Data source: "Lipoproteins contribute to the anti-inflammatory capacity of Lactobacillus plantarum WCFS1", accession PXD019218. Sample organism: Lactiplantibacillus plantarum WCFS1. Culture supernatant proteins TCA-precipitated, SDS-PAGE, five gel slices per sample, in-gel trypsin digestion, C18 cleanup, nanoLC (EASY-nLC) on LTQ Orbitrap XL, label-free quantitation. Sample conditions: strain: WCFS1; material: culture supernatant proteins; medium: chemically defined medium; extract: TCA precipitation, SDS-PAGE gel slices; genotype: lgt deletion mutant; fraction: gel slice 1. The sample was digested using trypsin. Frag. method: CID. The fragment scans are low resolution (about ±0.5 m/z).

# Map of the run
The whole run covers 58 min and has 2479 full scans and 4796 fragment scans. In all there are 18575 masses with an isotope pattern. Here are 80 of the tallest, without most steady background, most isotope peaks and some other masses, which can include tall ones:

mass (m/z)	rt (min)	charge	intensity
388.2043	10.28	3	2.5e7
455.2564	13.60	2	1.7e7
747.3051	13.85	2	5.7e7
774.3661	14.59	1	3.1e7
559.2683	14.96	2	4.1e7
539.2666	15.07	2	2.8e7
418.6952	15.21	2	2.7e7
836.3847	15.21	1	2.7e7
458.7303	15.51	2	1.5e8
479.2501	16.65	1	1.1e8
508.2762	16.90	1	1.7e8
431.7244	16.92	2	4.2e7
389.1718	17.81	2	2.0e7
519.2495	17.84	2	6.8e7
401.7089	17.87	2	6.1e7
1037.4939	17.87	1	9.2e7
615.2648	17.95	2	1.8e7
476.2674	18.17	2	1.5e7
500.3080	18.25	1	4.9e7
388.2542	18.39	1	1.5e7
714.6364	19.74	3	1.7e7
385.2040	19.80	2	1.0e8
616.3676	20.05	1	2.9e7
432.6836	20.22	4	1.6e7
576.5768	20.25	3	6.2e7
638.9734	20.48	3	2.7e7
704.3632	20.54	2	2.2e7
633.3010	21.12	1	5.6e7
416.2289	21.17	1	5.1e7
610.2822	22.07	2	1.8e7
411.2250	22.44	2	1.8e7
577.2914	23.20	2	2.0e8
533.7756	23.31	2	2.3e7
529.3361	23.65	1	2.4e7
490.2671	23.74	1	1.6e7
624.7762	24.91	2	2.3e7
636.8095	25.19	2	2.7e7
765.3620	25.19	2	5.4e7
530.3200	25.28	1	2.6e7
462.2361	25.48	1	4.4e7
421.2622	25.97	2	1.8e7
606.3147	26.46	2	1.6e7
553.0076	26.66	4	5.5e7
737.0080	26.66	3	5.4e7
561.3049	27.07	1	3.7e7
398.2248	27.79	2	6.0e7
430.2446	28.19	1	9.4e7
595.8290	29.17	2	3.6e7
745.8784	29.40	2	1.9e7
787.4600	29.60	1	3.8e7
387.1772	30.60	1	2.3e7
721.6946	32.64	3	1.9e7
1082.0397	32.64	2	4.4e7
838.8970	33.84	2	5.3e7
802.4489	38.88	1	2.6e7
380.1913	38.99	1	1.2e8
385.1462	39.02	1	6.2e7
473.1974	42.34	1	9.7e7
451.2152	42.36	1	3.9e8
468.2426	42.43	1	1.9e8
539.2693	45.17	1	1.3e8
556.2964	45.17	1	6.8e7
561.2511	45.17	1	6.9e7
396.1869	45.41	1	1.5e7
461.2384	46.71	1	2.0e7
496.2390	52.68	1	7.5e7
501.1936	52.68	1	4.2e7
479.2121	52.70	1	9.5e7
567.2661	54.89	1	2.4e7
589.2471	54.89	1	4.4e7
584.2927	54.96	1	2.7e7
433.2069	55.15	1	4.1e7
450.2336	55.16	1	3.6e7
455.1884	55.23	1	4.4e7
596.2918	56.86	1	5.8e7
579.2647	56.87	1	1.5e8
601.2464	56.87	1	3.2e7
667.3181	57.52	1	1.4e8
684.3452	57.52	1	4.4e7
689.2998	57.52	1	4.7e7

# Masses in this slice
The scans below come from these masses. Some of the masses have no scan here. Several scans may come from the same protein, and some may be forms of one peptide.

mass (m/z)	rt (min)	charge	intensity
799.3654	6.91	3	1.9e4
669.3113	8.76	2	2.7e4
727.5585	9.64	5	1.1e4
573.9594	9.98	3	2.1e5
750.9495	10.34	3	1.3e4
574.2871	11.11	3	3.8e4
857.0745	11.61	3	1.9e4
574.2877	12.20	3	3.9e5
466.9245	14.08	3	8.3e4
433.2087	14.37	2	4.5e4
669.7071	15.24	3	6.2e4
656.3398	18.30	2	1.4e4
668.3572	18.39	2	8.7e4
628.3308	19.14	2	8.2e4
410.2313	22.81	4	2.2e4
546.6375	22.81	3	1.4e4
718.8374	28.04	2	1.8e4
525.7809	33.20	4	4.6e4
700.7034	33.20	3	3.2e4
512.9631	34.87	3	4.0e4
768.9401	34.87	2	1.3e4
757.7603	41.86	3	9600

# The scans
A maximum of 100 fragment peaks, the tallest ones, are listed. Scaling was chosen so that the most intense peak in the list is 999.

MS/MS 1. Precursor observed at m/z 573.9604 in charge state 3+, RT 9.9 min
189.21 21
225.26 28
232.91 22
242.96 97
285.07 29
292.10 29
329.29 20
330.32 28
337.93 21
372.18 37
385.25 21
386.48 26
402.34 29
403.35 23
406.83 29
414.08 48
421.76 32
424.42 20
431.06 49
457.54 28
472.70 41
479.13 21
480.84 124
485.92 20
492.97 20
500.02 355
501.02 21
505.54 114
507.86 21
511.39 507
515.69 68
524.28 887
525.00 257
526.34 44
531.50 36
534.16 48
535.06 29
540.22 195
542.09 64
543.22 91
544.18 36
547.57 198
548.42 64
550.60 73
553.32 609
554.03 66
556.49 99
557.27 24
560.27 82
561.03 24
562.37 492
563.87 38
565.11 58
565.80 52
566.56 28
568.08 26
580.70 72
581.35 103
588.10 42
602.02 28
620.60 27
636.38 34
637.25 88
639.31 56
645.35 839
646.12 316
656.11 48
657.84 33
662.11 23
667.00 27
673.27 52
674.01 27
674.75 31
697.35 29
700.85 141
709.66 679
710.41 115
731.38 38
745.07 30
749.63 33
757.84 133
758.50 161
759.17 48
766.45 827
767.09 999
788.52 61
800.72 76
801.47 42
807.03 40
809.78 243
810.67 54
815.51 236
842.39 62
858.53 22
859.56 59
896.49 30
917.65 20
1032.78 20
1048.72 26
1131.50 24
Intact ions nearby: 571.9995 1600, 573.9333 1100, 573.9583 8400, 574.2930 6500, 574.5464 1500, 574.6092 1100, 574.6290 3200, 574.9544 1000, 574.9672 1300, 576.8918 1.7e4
Peak annotations: 645.35 = y12^2, 766.45 = y14^2, 709.66 = y13^2 or b14^2, 511.39 = y14^3, 809.78 = y15^2, 757.84 = y14-17^2 or y14-18^2, 480.84 = y9^2, 543.22 = b5-17 or b11-18^2, 560.27 = b5, 788.52 = y7, 859.56 = y8, 673.27 = b6, 402.34 = y3, 189.21 = b2
Call: TSNQEISTANGSKVQR
Confidence: 99%
Protein: Mannose-specific adhesin, LPXTG-motif cell wall anchor (msa, F9UN23)

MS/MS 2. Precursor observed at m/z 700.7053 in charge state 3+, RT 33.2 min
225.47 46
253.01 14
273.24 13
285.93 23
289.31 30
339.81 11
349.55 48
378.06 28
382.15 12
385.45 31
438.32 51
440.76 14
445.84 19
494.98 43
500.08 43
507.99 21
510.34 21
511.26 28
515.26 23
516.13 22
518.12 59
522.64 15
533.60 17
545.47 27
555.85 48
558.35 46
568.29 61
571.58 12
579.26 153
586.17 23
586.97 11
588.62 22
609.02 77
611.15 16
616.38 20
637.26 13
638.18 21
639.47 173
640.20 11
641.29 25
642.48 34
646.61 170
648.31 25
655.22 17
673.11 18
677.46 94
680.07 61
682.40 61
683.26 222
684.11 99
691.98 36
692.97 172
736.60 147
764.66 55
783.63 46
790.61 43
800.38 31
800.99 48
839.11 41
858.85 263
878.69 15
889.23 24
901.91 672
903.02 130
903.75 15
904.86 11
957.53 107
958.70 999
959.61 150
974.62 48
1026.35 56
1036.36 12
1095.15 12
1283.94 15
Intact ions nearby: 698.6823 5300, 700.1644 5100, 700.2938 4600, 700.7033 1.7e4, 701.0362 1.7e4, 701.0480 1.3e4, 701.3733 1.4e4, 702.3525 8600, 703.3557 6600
Peak annotations: 958.70 = y17^2, 901.91 = y16^2, 858.85 = y15^2, 639.47 = y17^3, 736.60 = y13^2, 957.53 = a10, 677.46 = y18^3, 609.02 = y10^2, 682.40 = b7-18, 800.99 = y14^2, 558.35 = y9^2, 500.08 = b5, 790.61 = b15^2
Call: ALISDEAALTHVDKDNFLK
Confidence: 98%
Protein: Mannose-specific adhesin, LPXTG-motif cell wall anchor (msa, F9UN23)

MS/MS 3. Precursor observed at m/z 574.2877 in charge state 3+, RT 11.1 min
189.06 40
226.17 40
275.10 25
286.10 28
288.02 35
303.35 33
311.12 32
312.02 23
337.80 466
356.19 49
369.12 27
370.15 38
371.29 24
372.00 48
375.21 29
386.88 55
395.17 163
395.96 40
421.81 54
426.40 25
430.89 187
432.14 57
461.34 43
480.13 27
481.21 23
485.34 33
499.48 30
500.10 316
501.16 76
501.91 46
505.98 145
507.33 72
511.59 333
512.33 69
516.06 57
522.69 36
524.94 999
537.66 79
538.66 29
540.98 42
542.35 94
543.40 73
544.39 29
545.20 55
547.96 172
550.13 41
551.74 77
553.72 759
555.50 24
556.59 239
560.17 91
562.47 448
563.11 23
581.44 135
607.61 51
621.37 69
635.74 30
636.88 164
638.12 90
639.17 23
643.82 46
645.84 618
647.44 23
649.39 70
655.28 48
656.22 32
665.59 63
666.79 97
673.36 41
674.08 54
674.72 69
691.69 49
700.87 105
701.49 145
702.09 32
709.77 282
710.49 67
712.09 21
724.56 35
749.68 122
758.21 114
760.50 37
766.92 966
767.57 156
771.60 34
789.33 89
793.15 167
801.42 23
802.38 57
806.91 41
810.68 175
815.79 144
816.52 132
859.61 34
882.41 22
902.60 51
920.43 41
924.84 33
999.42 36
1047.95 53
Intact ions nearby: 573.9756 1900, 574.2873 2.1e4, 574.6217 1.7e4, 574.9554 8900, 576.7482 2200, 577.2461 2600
Against scan 1, this peptide measures about 0.98 Da heavier. Recurring here: that scan's b2, b5, b6, y12^2, y14^2 and y14^3.
Peak annotations: 524.94 = y10^2, 766.92 = y14^2, 645.84 = y12^2, 337.80 = y6^2, 511.59 = y14^3, 709.77 = y13^2 or b14^2, 810.68 = y15^2, 636.88 = y12-18^2, 395.17 = y7^2, 581.44 = y11^2, 700.87 = b14-18^2 or y13-18^2, 542.35 = b5-18, 560.17 = b5, 789.33 = y7, 673.36 = b6, 189.06 = b2, 275.10 = a3
Call: TSNQEISTAN[Deamidated]GSKVQR
Confidence: 98%
Protein: Mannose-specific adhesin, LPXTG-motif cell wall anchor (msa, F9UN23)

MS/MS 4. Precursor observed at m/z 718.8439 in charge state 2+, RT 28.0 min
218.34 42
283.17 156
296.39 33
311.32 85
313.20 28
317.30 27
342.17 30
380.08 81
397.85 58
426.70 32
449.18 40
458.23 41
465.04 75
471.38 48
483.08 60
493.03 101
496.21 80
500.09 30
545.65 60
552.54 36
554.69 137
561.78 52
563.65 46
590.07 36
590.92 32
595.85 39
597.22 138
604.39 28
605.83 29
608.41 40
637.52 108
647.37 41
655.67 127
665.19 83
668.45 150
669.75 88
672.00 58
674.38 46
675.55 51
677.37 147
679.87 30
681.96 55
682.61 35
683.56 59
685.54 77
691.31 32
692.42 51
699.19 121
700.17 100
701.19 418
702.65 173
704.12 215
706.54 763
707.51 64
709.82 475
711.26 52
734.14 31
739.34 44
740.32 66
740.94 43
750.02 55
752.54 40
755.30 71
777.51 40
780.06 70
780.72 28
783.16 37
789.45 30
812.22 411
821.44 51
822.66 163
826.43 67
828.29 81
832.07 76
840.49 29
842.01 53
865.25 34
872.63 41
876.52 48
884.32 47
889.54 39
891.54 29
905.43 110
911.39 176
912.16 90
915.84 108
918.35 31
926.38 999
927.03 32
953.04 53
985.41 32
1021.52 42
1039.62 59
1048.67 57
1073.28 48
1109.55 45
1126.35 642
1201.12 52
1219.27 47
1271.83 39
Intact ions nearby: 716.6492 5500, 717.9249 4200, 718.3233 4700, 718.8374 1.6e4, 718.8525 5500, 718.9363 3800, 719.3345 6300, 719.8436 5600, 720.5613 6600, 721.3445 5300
Peak annotations: 926.38 = y9, 1126.35 = y11, 709.82 = prec-18^2, 812.22 = y8, 283.17 = a2, 668.45 = y6, 597.22 = y5, 554.69 = y11-18^2, 637.52 = y12^2, 493.03 = b4-18, 311.32 = b2, 665.19 = b6-17, 380.08 = b3-18, 496.21 = y4, 755.30 = y7, 1109.55 = y11-17, 1021.52 = y10-18
Call: YFSLNGSATYDAK
Confidence: 99%
Protein: Mannose-specific adhesin, LPXTG-motif cell wall anchor (msa, F9UN23)

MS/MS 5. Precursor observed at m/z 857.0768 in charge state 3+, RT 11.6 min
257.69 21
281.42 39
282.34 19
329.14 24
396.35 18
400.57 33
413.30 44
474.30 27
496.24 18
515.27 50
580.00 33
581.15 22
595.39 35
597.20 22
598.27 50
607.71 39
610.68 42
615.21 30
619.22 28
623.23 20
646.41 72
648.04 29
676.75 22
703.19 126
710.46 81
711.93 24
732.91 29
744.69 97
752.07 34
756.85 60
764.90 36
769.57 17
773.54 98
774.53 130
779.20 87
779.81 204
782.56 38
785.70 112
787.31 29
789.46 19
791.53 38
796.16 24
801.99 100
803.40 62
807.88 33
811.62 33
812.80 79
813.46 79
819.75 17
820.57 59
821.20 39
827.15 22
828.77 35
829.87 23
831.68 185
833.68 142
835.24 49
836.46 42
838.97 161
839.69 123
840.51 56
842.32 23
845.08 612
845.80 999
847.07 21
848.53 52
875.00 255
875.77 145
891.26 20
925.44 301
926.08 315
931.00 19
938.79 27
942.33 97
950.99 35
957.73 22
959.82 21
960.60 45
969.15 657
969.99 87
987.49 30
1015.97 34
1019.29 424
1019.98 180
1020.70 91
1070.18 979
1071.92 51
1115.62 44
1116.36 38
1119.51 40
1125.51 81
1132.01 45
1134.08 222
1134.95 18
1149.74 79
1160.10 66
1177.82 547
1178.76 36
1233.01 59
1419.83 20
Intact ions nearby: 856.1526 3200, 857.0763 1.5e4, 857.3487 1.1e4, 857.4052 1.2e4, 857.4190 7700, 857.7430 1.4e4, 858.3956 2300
Peak annotations: 1070.18 = y20^2, 969.15 = y18^2, 1177.82 = y22^2, 1019.29 = y19^2, 925.44 = y17^2, 875.00 = y16^2, 1134.08 = y21^2, 831.68 = y15^2, 774.53 = y14^2, 703.19 = b7-17, 785.70 = y22^3, 710.46 = y13^2, 1125.51 = y21-17^2 or y21-18^2, 732.91 = b14^2, 619.22 = y5, 1419.83 = y13
Call: NTSQTTSTSNQEANSAKSINQTTR
Confidence: 99%
Protein: Mannose-specific adhesin, LPXTG-motif cell wall anchor (msa, F9UN23)

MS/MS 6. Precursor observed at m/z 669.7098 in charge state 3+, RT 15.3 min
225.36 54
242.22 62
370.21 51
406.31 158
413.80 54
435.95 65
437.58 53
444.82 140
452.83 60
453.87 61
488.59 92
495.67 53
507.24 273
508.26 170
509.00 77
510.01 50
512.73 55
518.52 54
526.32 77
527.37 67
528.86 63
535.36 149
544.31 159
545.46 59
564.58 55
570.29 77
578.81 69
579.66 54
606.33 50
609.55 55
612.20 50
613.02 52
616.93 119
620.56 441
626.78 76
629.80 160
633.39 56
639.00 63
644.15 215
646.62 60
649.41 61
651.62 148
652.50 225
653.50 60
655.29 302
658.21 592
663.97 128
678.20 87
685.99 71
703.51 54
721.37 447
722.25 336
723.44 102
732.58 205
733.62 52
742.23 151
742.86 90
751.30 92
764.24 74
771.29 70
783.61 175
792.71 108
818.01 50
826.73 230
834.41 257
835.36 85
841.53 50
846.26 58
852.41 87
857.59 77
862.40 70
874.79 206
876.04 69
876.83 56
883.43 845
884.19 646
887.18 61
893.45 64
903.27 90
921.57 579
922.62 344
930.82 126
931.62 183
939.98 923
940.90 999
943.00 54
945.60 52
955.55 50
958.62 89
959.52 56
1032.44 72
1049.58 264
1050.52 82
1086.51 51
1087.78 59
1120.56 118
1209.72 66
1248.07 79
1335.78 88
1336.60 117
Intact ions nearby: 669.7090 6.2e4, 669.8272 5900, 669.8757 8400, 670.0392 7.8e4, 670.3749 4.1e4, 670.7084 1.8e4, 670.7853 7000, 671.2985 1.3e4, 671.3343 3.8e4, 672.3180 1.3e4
Peak annotations: 939.98 = y18^2, 883.43 = y17^2, 921.57 = y9, 721.37 = y7, 922.62 = y9 13C, 655.29 = b6-17, 507.24 = y5, 1049.58 = y10, 834.41 = y8, 826.73 = y16^2, 644.15 = b12^2, 732.58 = y14^2, 544.31 = b5, 406.31 = y4, 663.97 = prec-18^3, 1120.56 = y11, 488.59 = y14^3, 751.30 = b14^2, 958.62 = b9, 1335.78 = y13, 852.41 = b16^2, 835.36 = y8 13C, 1050.52 = y10 13C, 526.32 = b5-18, 242.22 = b2, 545.46 = b5 13C, 959.52 = b9 13C, 1086.51 = b10
Call: KINSTKSQAQSLTITTTGK
Confidence: 99%
Protein: Mannose-specific adhesin, LPXTG-motif cell wall anchor (msa, F9UN23)

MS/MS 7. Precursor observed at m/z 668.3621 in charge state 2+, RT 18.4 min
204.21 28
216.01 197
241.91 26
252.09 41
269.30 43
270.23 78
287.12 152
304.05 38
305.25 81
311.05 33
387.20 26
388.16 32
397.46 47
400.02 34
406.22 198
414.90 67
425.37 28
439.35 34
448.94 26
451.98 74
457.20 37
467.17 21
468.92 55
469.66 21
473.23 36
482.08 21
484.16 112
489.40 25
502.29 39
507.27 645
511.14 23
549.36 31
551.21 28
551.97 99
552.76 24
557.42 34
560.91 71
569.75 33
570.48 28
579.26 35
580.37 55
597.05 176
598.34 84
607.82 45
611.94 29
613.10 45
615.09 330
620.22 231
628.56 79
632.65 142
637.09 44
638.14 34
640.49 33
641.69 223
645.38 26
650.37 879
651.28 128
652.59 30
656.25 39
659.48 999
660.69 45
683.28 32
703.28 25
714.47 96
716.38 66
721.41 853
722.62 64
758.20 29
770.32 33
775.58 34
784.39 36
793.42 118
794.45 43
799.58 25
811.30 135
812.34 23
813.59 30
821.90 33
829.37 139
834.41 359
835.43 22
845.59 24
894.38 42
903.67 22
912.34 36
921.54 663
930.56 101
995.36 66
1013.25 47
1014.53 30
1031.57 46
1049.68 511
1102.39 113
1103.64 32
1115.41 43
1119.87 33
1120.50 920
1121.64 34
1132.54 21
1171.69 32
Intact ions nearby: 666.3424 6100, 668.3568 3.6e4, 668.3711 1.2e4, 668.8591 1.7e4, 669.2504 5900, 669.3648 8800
Compared with scan 6, this peptide measures about 671.40 Da lighter. Shared peaks include scan 6's y4, y5, y7, y8, y9, y10 and y11. Moved by the same mass: that scan's b9 to 287.12 (b3 here).
Peak annotations: 659.48 = prec-18^2, 1120.50 = y11, 721.41 = y7, 921.54 = y9, 507.27 = y5, 1049.68 = y10, 834.41 = y8, 615.09 = b6, 620.22 = y6, 406.22 = y4, 216.01 = b2, 287.12 = b3, 829.37 = b8, 811.30 = b8-18, 484.16 = b5-18, 930.56 = b9, 551.97 = y11-18^2, 598.34 = b6-17, 305.25 = y3, 270.23 = b3-17, 716.38 = b7, 502.29 = b5, 1121.64 = y11 13C, 1014.53 = b10-17, 204.21 = y2, 387.20 = a4, 835.43 = y8 13C, 1132.54 = b11
Call: SQAQSLTITTTGK
Confidence: 99%
Protein: Mannose-specific adhesin, LPXTG-motif cell wall anchor (msa, F9UN23)

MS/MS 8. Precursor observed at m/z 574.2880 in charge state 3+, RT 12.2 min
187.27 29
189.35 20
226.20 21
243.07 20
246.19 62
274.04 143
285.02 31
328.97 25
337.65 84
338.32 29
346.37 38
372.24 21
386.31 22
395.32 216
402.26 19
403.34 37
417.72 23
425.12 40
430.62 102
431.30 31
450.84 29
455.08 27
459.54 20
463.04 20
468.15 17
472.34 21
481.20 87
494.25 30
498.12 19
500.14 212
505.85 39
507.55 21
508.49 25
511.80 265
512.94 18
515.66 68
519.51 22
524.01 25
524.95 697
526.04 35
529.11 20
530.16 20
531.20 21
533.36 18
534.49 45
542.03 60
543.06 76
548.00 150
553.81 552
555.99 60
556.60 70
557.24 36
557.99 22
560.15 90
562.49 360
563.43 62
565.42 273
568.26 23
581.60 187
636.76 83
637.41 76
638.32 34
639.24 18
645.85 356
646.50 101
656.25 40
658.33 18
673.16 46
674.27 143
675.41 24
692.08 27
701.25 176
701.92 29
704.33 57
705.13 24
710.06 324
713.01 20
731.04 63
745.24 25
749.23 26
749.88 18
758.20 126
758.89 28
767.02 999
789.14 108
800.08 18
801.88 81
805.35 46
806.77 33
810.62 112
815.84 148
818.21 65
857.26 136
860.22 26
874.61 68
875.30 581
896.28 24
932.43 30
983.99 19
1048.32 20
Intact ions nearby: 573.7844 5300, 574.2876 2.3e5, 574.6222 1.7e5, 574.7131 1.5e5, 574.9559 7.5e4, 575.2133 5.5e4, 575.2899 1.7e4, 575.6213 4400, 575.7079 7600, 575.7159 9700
Same precursor as scan 3. The peaks in common include scan 3's y7, y7^2, y10^2, y11^2, y12^2, y14^2, y14^3 and y15^2.
Peak annotations: 767.02 = y14^2, 524.95 = y10^2, 645.85 = y12^2, 710.06 = y13^2 or b14^2, 511.80 = y14^3, 395.32 = y7^2, 581.60 = y11^2, 674.27 = y6, 810.62 = y15^2, 789.14 = y7, 430.62 = y8^2, 560.15 = b5, 481.20 = y9^2, 337.65 = y6^2, 636.76 = y12-18^2, 673.16 = b6, 932.43 = b9, 860.22 = y8, 675.41 = y6 13C, 1048.32 = y10, 530.16 = y4
Call: TSNQEISTAN[Deamidated]GSKVQR
Confidence: 60%
Close rivals: TSNQEISTANGSKVQ[Deamidated]R, 30%
The fragments leave the site open.
Protein: Mannose-specific adhesin, LPXTG-motif cell wall anchor (msa, F9UN23)

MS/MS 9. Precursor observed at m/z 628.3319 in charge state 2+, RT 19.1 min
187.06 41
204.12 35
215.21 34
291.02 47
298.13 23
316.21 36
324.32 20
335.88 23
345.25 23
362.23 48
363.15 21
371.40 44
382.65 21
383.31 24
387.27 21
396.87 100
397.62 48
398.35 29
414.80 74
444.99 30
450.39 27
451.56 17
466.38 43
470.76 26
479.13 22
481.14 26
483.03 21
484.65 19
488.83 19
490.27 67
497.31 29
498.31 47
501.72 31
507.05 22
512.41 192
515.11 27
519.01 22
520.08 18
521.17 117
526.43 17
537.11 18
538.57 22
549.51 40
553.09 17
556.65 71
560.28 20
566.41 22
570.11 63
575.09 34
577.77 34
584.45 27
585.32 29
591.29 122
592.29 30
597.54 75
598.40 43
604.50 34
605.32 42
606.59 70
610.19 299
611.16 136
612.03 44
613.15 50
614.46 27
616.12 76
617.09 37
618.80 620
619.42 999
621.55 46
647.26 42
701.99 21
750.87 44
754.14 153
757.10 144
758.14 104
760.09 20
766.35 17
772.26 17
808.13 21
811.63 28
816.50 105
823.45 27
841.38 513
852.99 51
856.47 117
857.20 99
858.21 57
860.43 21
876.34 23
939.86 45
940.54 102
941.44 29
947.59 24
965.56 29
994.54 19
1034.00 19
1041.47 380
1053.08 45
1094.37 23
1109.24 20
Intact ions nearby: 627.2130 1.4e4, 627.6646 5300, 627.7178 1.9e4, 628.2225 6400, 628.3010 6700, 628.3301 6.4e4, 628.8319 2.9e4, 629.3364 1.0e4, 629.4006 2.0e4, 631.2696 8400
Peak annotations: 619.42 = prec-18^2, 841.38 = y8, 1041.47 = y10, 512.41 = y10-18^2, 591.29 = y6, 521.17 = y10^2, 940.54 = y9, 490.27 = y5, 362.23 = y4, 647.26 = b6-18, 316.21 = b3, 204.12 = y2, 215.21 = b2, 592.29 = y6 13C, 941.44 = y9 13C, 965.56 = b9, 823.45 = y8-18, 298.13 = b3-18, 876.34 = b8-18, 387.27 = a4, 766.35 = b7
Call: TLTVSYTQASGK
Confidence: 99%
Protein: Mannose-specific adhesin, LPXTG-motif cell wall anchor (msa, F9UN23)

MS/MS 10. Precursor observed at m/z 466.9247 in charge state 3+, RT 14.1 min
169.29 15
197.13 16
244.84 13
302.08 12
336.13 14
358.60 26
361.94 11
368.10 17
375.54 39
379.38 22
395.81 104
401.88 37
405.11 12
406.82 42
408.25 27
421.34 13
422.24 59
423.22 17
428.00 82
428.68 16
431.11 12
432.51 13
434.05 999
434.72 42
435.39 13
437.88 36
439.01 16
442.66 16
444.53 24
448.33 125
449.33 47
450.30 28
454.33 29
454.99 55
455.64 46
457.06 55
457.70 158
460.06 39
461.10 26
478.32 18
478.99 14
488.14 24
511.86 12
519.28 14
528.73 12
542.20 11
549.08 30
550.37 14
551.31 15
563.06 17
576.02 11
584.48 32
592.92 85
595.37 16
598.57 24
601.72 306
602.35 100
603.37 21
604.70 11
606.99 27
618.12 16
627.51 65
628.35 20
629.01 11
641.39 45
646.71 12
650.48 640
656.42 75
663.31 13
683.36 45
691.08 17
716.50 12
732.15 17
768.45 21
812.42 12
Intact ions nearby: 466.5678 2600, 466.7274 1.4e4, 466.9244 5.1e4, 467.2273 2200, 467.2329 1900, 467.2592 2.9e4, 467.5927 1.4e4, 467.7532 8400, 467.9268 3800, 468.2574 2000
Peak annotations: 434.05 = y11^3, 650.48 = y11^2, 601.72 = y10^2, 395.81 = y10-18^3, 592.92 = y10-18^2, 428.00 = y11-18^3, 683.36 = b6, 408.25 = b4-18
Call: VPTQQEIDKNVK
Confidence: 90%
Protein: FAD:protein FMN transferase (apbE1, F9UMN9)

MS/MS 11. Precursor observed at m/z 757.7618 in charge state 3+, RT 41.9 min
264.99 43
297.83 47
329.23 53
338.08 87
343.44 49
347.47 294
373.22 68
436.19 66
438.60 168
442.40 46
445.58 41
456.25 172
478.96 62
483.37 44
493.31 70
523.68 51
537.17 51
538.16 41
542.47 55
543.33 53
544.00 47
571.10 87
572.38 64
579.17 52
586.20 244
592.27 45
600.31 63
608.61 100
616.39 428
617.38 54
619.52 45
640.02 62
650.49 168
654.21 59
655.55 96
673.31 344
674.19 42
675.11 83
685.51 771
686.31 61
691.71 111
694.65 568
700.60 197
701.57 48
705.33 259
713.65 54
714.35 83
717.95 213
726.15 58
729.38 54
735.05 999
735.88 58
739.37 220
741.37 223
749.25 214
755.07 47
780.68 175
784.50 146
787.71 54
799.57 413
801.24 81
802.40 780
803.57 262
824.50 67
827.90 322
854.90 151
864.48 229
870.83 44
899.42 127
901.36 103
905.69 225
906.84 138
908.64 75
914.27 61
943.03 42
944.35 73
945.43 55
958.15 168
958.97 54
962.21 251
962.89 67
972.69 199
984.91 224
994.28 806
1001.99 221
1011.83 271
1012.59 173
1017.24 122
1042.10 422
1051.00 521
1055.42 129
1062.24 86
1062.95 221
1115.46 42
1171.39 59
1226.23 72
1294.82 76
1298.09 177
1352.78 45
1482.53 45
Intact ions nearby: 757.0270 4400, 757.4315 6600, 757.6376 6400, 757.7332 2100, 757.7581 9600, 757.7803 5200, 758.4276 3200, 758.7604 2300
Peak annotations: 735.05 = b15^2, 994.28 = y20^2, 802.40 = y8, 685.51 = b14^2, 1051.00 = y21^2, 616.39 = y6, 799.57 = b16^2, 673.31 = y7, 827.90 = b17^2, 1011.83 = b21^2, 803.57 = y8 13C, 586.20 = b12^2 or a7, 864.48 = y17^2, 1062.95 = b22^2, 972.69 = y10, 700.60 = y14^2, 456.25 = b5, 784.50 = y8-18, 1055.42 = b11, 901.36 = y9, 608.61 = y12^2, 714.35 = a8, 617.38 = y6 13C, 329.23 = y3-18, 674.19 = y7 13C
Call: AVIATSAQEAIDKAVEGGVLVTK selected as M+1
Confidence: 85%
Close rivals: AVIATSAQ[Deamidated]EAIDKAVEGGVLVTK, 15%
The extra dalton could be deamidation or an isotope peak.
Protein: Pyruvate kinase (pyk, F9UPM3)

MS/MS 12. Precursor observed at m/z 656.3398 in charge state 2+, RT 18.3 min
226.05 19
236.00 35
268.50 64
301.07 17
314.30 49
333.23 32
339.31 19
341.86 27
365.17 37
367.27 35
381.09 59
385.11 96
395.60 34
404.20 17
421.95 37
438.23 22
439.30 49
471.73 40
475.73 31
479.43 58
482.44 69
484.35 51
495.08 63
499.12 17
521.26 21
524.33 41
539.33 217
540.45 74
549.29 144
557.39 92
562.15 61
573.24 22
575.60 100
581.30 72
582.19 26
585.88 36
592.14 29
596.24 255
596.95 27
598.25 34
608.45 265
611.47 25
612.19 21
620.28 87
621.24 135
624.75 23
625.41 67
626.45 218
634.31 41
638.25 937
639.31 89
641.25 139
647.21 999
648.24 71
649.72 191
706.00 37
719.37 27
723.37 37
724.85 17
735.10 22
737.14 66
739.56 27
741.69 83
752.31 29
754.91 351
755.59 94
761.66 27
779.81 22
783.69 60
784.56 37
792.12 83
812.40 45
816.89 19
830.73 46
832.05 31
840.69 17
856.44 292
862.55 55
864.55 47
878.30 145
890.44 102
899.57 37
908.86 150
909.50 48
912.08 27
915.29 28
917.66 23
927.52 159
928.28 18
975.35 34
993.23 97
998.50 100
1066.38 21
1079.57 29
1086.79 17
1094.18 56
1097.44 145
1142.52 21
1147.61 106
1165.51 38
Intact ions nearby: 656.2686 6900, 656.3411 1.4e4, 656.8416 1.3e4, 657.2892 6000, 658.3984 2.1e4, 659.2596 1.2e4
Peak annotations: 647.21 = prec-18^2, 856.44 = y8, 626.45 = y6, 539.33 = y5, 927.52 = y9, 1097.44 = y11, 549.29 = y11^2, 1147.61 = b12-18, 998.50 = y10, 385.11 = b4, 755.59 = y7 or b8-18, 557.39 = b6, 540.45 = y5 13C, 482.44 = y4, 314.30 = b3, 909.50 = y9-18, 812.40 = b9-18, 1165.51 = b12, 367.27 = b4-18, 1079.57 = y11-18, 438.23 = b5-18, 521.26 = y5-18
Call: TIVAATESGYTAK
Confidence: 90%
Protein: Pyruvate kinase (pyk, F9UPM3)

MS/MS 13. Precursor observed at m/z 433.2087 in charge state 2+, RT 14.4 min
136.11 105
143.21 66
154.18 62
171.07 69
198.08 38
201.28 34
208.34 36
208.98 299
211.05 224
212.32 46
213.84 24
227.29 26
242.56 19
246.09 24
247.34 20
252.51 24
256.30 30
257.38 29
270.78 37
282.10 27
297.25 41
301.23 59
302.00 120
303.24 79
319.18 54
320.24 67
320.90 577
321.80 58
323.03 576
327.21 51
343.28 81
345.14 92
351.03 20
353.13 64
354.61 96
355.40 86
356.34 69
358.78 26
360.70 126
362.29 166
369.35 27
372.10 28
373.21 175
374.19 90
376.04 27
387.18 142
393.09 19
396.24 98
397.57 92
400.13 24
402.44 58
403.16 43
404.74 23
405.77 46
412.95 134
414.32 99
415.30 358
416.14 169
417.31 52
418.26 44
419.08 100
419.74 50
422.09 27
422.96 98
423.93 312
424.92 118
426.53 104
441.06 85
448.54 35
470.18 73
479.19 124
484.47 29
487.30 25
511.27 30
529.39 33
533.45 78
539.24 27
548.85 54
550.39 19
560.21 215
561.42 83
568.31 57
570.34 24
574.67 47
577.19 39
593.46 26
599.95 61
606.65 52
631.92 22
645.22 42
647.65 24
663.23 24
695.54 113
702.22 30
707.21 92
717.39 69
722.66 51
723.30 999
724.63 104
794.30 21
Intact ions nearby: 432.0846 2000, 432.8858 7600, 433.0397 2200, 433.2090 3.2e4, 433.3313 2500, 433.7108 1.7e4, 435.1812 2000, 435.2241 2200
Peak annotations: 723.30 = y5, 423.93 = prec-18^2, 560.21 = y4, 362.29 = y5^2, 136.11 = Y immonium, 143.21 = b2, 794.30 = y6
Call: AAYYYSK
Confidence: 95%
Protein: FAD:protein FMN transferase (apbE1, F9UMN9)

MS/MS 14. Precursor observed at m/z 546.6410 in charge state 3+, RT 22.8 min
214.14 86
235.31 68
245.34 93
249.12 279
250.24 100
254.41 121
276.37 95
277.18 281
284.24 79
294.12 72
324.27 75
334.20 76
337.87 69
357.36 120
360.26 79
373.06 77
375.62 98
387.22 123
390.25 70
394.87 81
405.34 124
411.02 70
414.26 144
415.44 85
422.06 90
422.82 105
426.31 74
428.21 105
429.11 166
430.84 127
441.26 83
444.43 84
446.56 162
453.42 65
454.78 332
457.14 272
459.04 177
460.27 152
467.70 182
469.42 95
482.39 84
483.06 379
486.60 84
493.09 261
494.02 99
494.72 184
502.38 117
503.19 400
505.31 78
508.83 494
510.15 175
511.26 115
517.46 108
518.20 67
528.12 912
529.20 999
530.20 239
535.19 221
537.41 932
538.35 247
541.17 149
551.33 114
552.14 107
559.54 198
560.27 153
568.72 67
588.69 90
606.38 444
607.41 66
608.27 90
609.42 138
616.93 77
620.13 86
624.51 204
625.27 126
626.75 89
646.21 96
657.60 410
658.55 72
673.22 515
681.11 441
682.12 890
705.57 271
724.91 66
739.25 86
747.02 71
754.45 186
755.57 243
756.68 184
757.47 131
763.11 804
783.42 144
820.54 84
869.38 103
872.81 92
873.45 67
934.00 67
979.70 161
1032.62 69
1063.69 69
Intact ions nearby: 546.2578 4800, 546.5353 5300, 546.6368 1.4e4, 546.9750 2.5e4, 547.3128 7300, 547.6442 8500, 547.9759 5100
Peak annotations: 763.11 = y14^2, 673.22 = b13^2, 606.38 = y6, 681.11 = y13^2, 454.78 = y13^3, 277.18 = b2, 249.12 = a2, 705.57 = y7, 624.51 = y12^2, 467.70 = y9^2 or b8^2, 560.27 = y11^2, 422.06 = y4, 294.12 = y2, 1032.62 = b9, 607.41 = y6 13C
Call: IYNKGKDNVLAGAFK
Confidence: 99%
Protein: FAD:protein FMN transferase (apbE1, F9UMN9)

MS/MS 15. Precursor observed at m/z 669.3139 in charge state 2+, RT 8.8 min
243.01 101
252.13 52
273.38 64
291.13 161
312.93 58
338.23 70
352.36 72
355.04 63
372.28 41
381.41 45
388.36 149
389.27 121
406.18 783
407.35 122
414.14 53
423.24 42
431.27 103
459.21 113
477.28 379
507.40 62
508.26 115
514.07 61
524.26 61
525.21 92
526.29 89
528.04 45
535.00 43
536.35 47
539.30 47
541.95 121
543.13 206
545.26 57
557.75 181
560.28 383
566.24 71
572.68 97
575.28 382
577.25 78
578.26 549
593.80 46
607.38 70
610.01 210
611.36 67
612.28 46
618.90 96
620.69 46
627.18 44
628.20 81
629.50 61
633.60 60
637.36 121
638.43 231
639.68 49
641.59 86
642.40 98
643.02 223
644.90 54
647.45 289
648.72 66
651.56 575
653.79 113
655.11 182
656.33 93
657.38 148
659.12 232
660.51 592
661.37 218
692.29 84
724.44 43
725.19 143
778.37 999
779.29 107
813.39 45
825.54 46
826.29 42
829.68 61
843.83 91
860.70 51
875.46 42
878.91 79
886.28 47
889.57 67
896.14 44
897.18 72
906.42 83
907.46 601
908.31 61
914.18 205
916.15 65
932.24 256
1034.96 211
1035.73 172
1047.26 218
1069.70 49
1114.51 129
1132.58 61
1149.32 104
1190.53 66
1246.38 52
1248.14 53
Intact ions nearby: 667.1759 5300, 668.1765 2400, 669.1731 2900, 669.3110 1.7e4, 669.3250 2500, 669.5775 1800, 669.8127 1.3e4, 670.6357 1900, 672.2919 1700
Against scan 3, the neutral mass is about 383.23 Da lighter. The peaks in common include that scan's b5. Shifted by that mass, divided by the ion's charge: that scan's y7 to 406.18 (y4 here), y14^2 to 575.28 (y11^2 here), y15^2 to 618.90 (y12^2 here).
Peak annotations: 778.37 = y8, 406.18 = y4, 907.46 = y9, 660.51 = prec-18^2, 578.26 = y6, 560.28 = b5, 575.28 = y11^2, 477.28 = y5, 932.24 = b9, 1047.26 = b10, 543.13 = b5-17, 291.13 = y3, 407.35 = y4 13C, 459.21 = y5-18, 779.29 = y8 13C, 1149.32 = y11, 431.27 = b4, 618.90 = y12^2, 908.31 = y9 13C, 1132.58 = y11-17, 414.14 = b4-17
Call: TSNQEISTAN[Deamidated]GSK
Confidence: 99%
Protein: Mannose-specific adhesin, LPXTG-motif cell wall anchor (msa, F9UN23)

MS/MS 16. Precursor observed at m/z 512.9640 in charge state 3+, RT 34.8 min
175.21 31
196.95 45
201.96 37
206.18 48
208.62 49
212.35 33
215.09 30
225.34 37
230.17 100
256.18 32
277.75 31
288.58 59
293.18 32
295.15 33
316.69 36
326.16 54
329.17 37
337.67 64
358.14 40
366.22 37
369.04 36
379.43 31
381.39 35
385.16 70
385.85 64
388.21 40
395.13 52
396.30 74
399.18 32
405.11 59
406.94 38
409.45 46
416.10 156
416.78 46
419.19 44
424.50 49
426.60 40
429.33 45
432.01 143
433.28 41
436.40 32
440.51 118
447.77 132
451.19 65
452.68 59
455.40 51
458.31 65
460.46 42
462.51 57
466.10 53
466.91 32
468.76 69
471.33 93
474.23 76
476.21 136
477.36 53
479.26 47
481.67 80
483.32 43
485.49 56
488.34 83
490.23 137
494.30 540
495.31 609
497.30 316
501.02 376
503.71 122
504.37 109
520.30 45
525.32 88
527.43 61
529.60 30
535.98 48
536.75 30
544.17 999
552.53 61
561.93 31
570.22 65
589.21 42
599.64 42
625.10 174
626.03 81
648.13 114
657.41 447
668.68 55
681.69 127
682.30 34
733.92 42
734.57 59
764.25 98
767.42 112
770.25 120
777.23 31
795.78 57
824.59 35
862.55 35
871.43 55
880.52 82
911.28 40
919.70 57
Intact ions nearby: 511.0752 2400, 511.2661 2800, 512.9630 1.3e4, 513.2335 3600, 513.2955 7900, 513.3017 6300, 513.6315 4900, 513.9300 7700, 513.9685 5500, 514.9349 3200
Peak annotations: 544.17 = y4, 657.41 = y5, 497.30 = b9^2, 625.10 = b11^2, 416.10 = b4 or y3, 681.69 = b12^2, 770.25 = y6, 440.51 = b8^2, 767.42 = b7, 230.17 = b2, 488.34 = b9-18^2, 880.52 = b8, 871.43 = y7
Call: TKVSYSTLLQQLR
Confidence: 99%
Protein: Mannose-specific adhesin, LPXTG-motif cell wall anchor (msa, F9UN23)

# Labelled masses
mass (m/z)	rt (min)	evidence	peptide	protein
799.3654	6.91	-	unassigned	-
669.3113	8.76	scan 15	TSNQEISTAN[Deamidated]GSK	msa
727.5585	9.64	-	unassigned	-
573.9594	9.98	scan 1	TSNQEISTANGSKVQR	msa
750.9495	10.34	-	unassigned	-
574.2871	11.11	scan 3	TSNQEISTAN[Deamidated]GSKVQR	msa
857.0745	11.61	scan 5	NTSQTTSTSNQEANSAKSINQTTR	msa
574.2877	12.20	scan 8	TSNQEISTAN[Deamidated]GSKVQR (site uncertain)	msa
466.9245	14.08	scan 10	VPTQQEIDKNVK	apbE1
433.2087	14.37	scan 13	AAYYYSK	apbE1
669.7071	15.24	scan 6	KINSTKSQAQSLTITTTGK	msa
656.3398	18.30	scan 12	TIVAATESGYTAK	pyk
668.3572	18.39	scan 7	SQAQSLTITTTGK	msa
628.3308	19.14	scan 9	TLTVSYTQASGK	msa
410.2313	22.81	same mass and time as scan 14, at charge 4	IYNKGKDNVLAGAFK	apbE1
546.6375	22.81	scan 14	IYNKGKDNVLAGAFK	apbE1
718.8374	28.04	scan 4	YFSLNGSATYDAK	msa
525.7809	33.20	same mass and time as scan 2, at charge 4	ALISDEAALTHVDKDNFLK	msa
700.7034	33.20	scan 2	ALISDEAALTHVDKDNFLK	msa
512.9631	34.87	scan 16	TKVSYSTLLQQLR	msa
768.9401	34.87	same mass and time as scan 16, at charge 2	TKVSYSTLLQQLR	msa
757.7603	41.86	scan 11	AVIATSAQEAIDKAVEGGVLVTK selected as M+1	pyk

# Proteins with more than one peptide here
- Scans 1, 2, 3, 4, 5, 6, 7, 8, 9, 15 and 16: 9 peptides of Mannose-specific adhesin, LPXTG-motif cell wall anchor (msa, F9UN23). These scans cover residues 131-154, 210-228, 244-256, 260-291, 414-429 and 463-474 of its 1010 residues.
- Scans 10, 13 and 14: 3 peptides of FAD:protein FMN transferase (apbE1, F9UMN9). These scans cover residues 88-102, 144-150 and 176-187 of its 397 residues.
- Scans 11 and 12: 2 peptides of Pyruvate kinase (pyk, F9UPM3). These scans cover residues 375-387 and 492-514 of its 586 residues.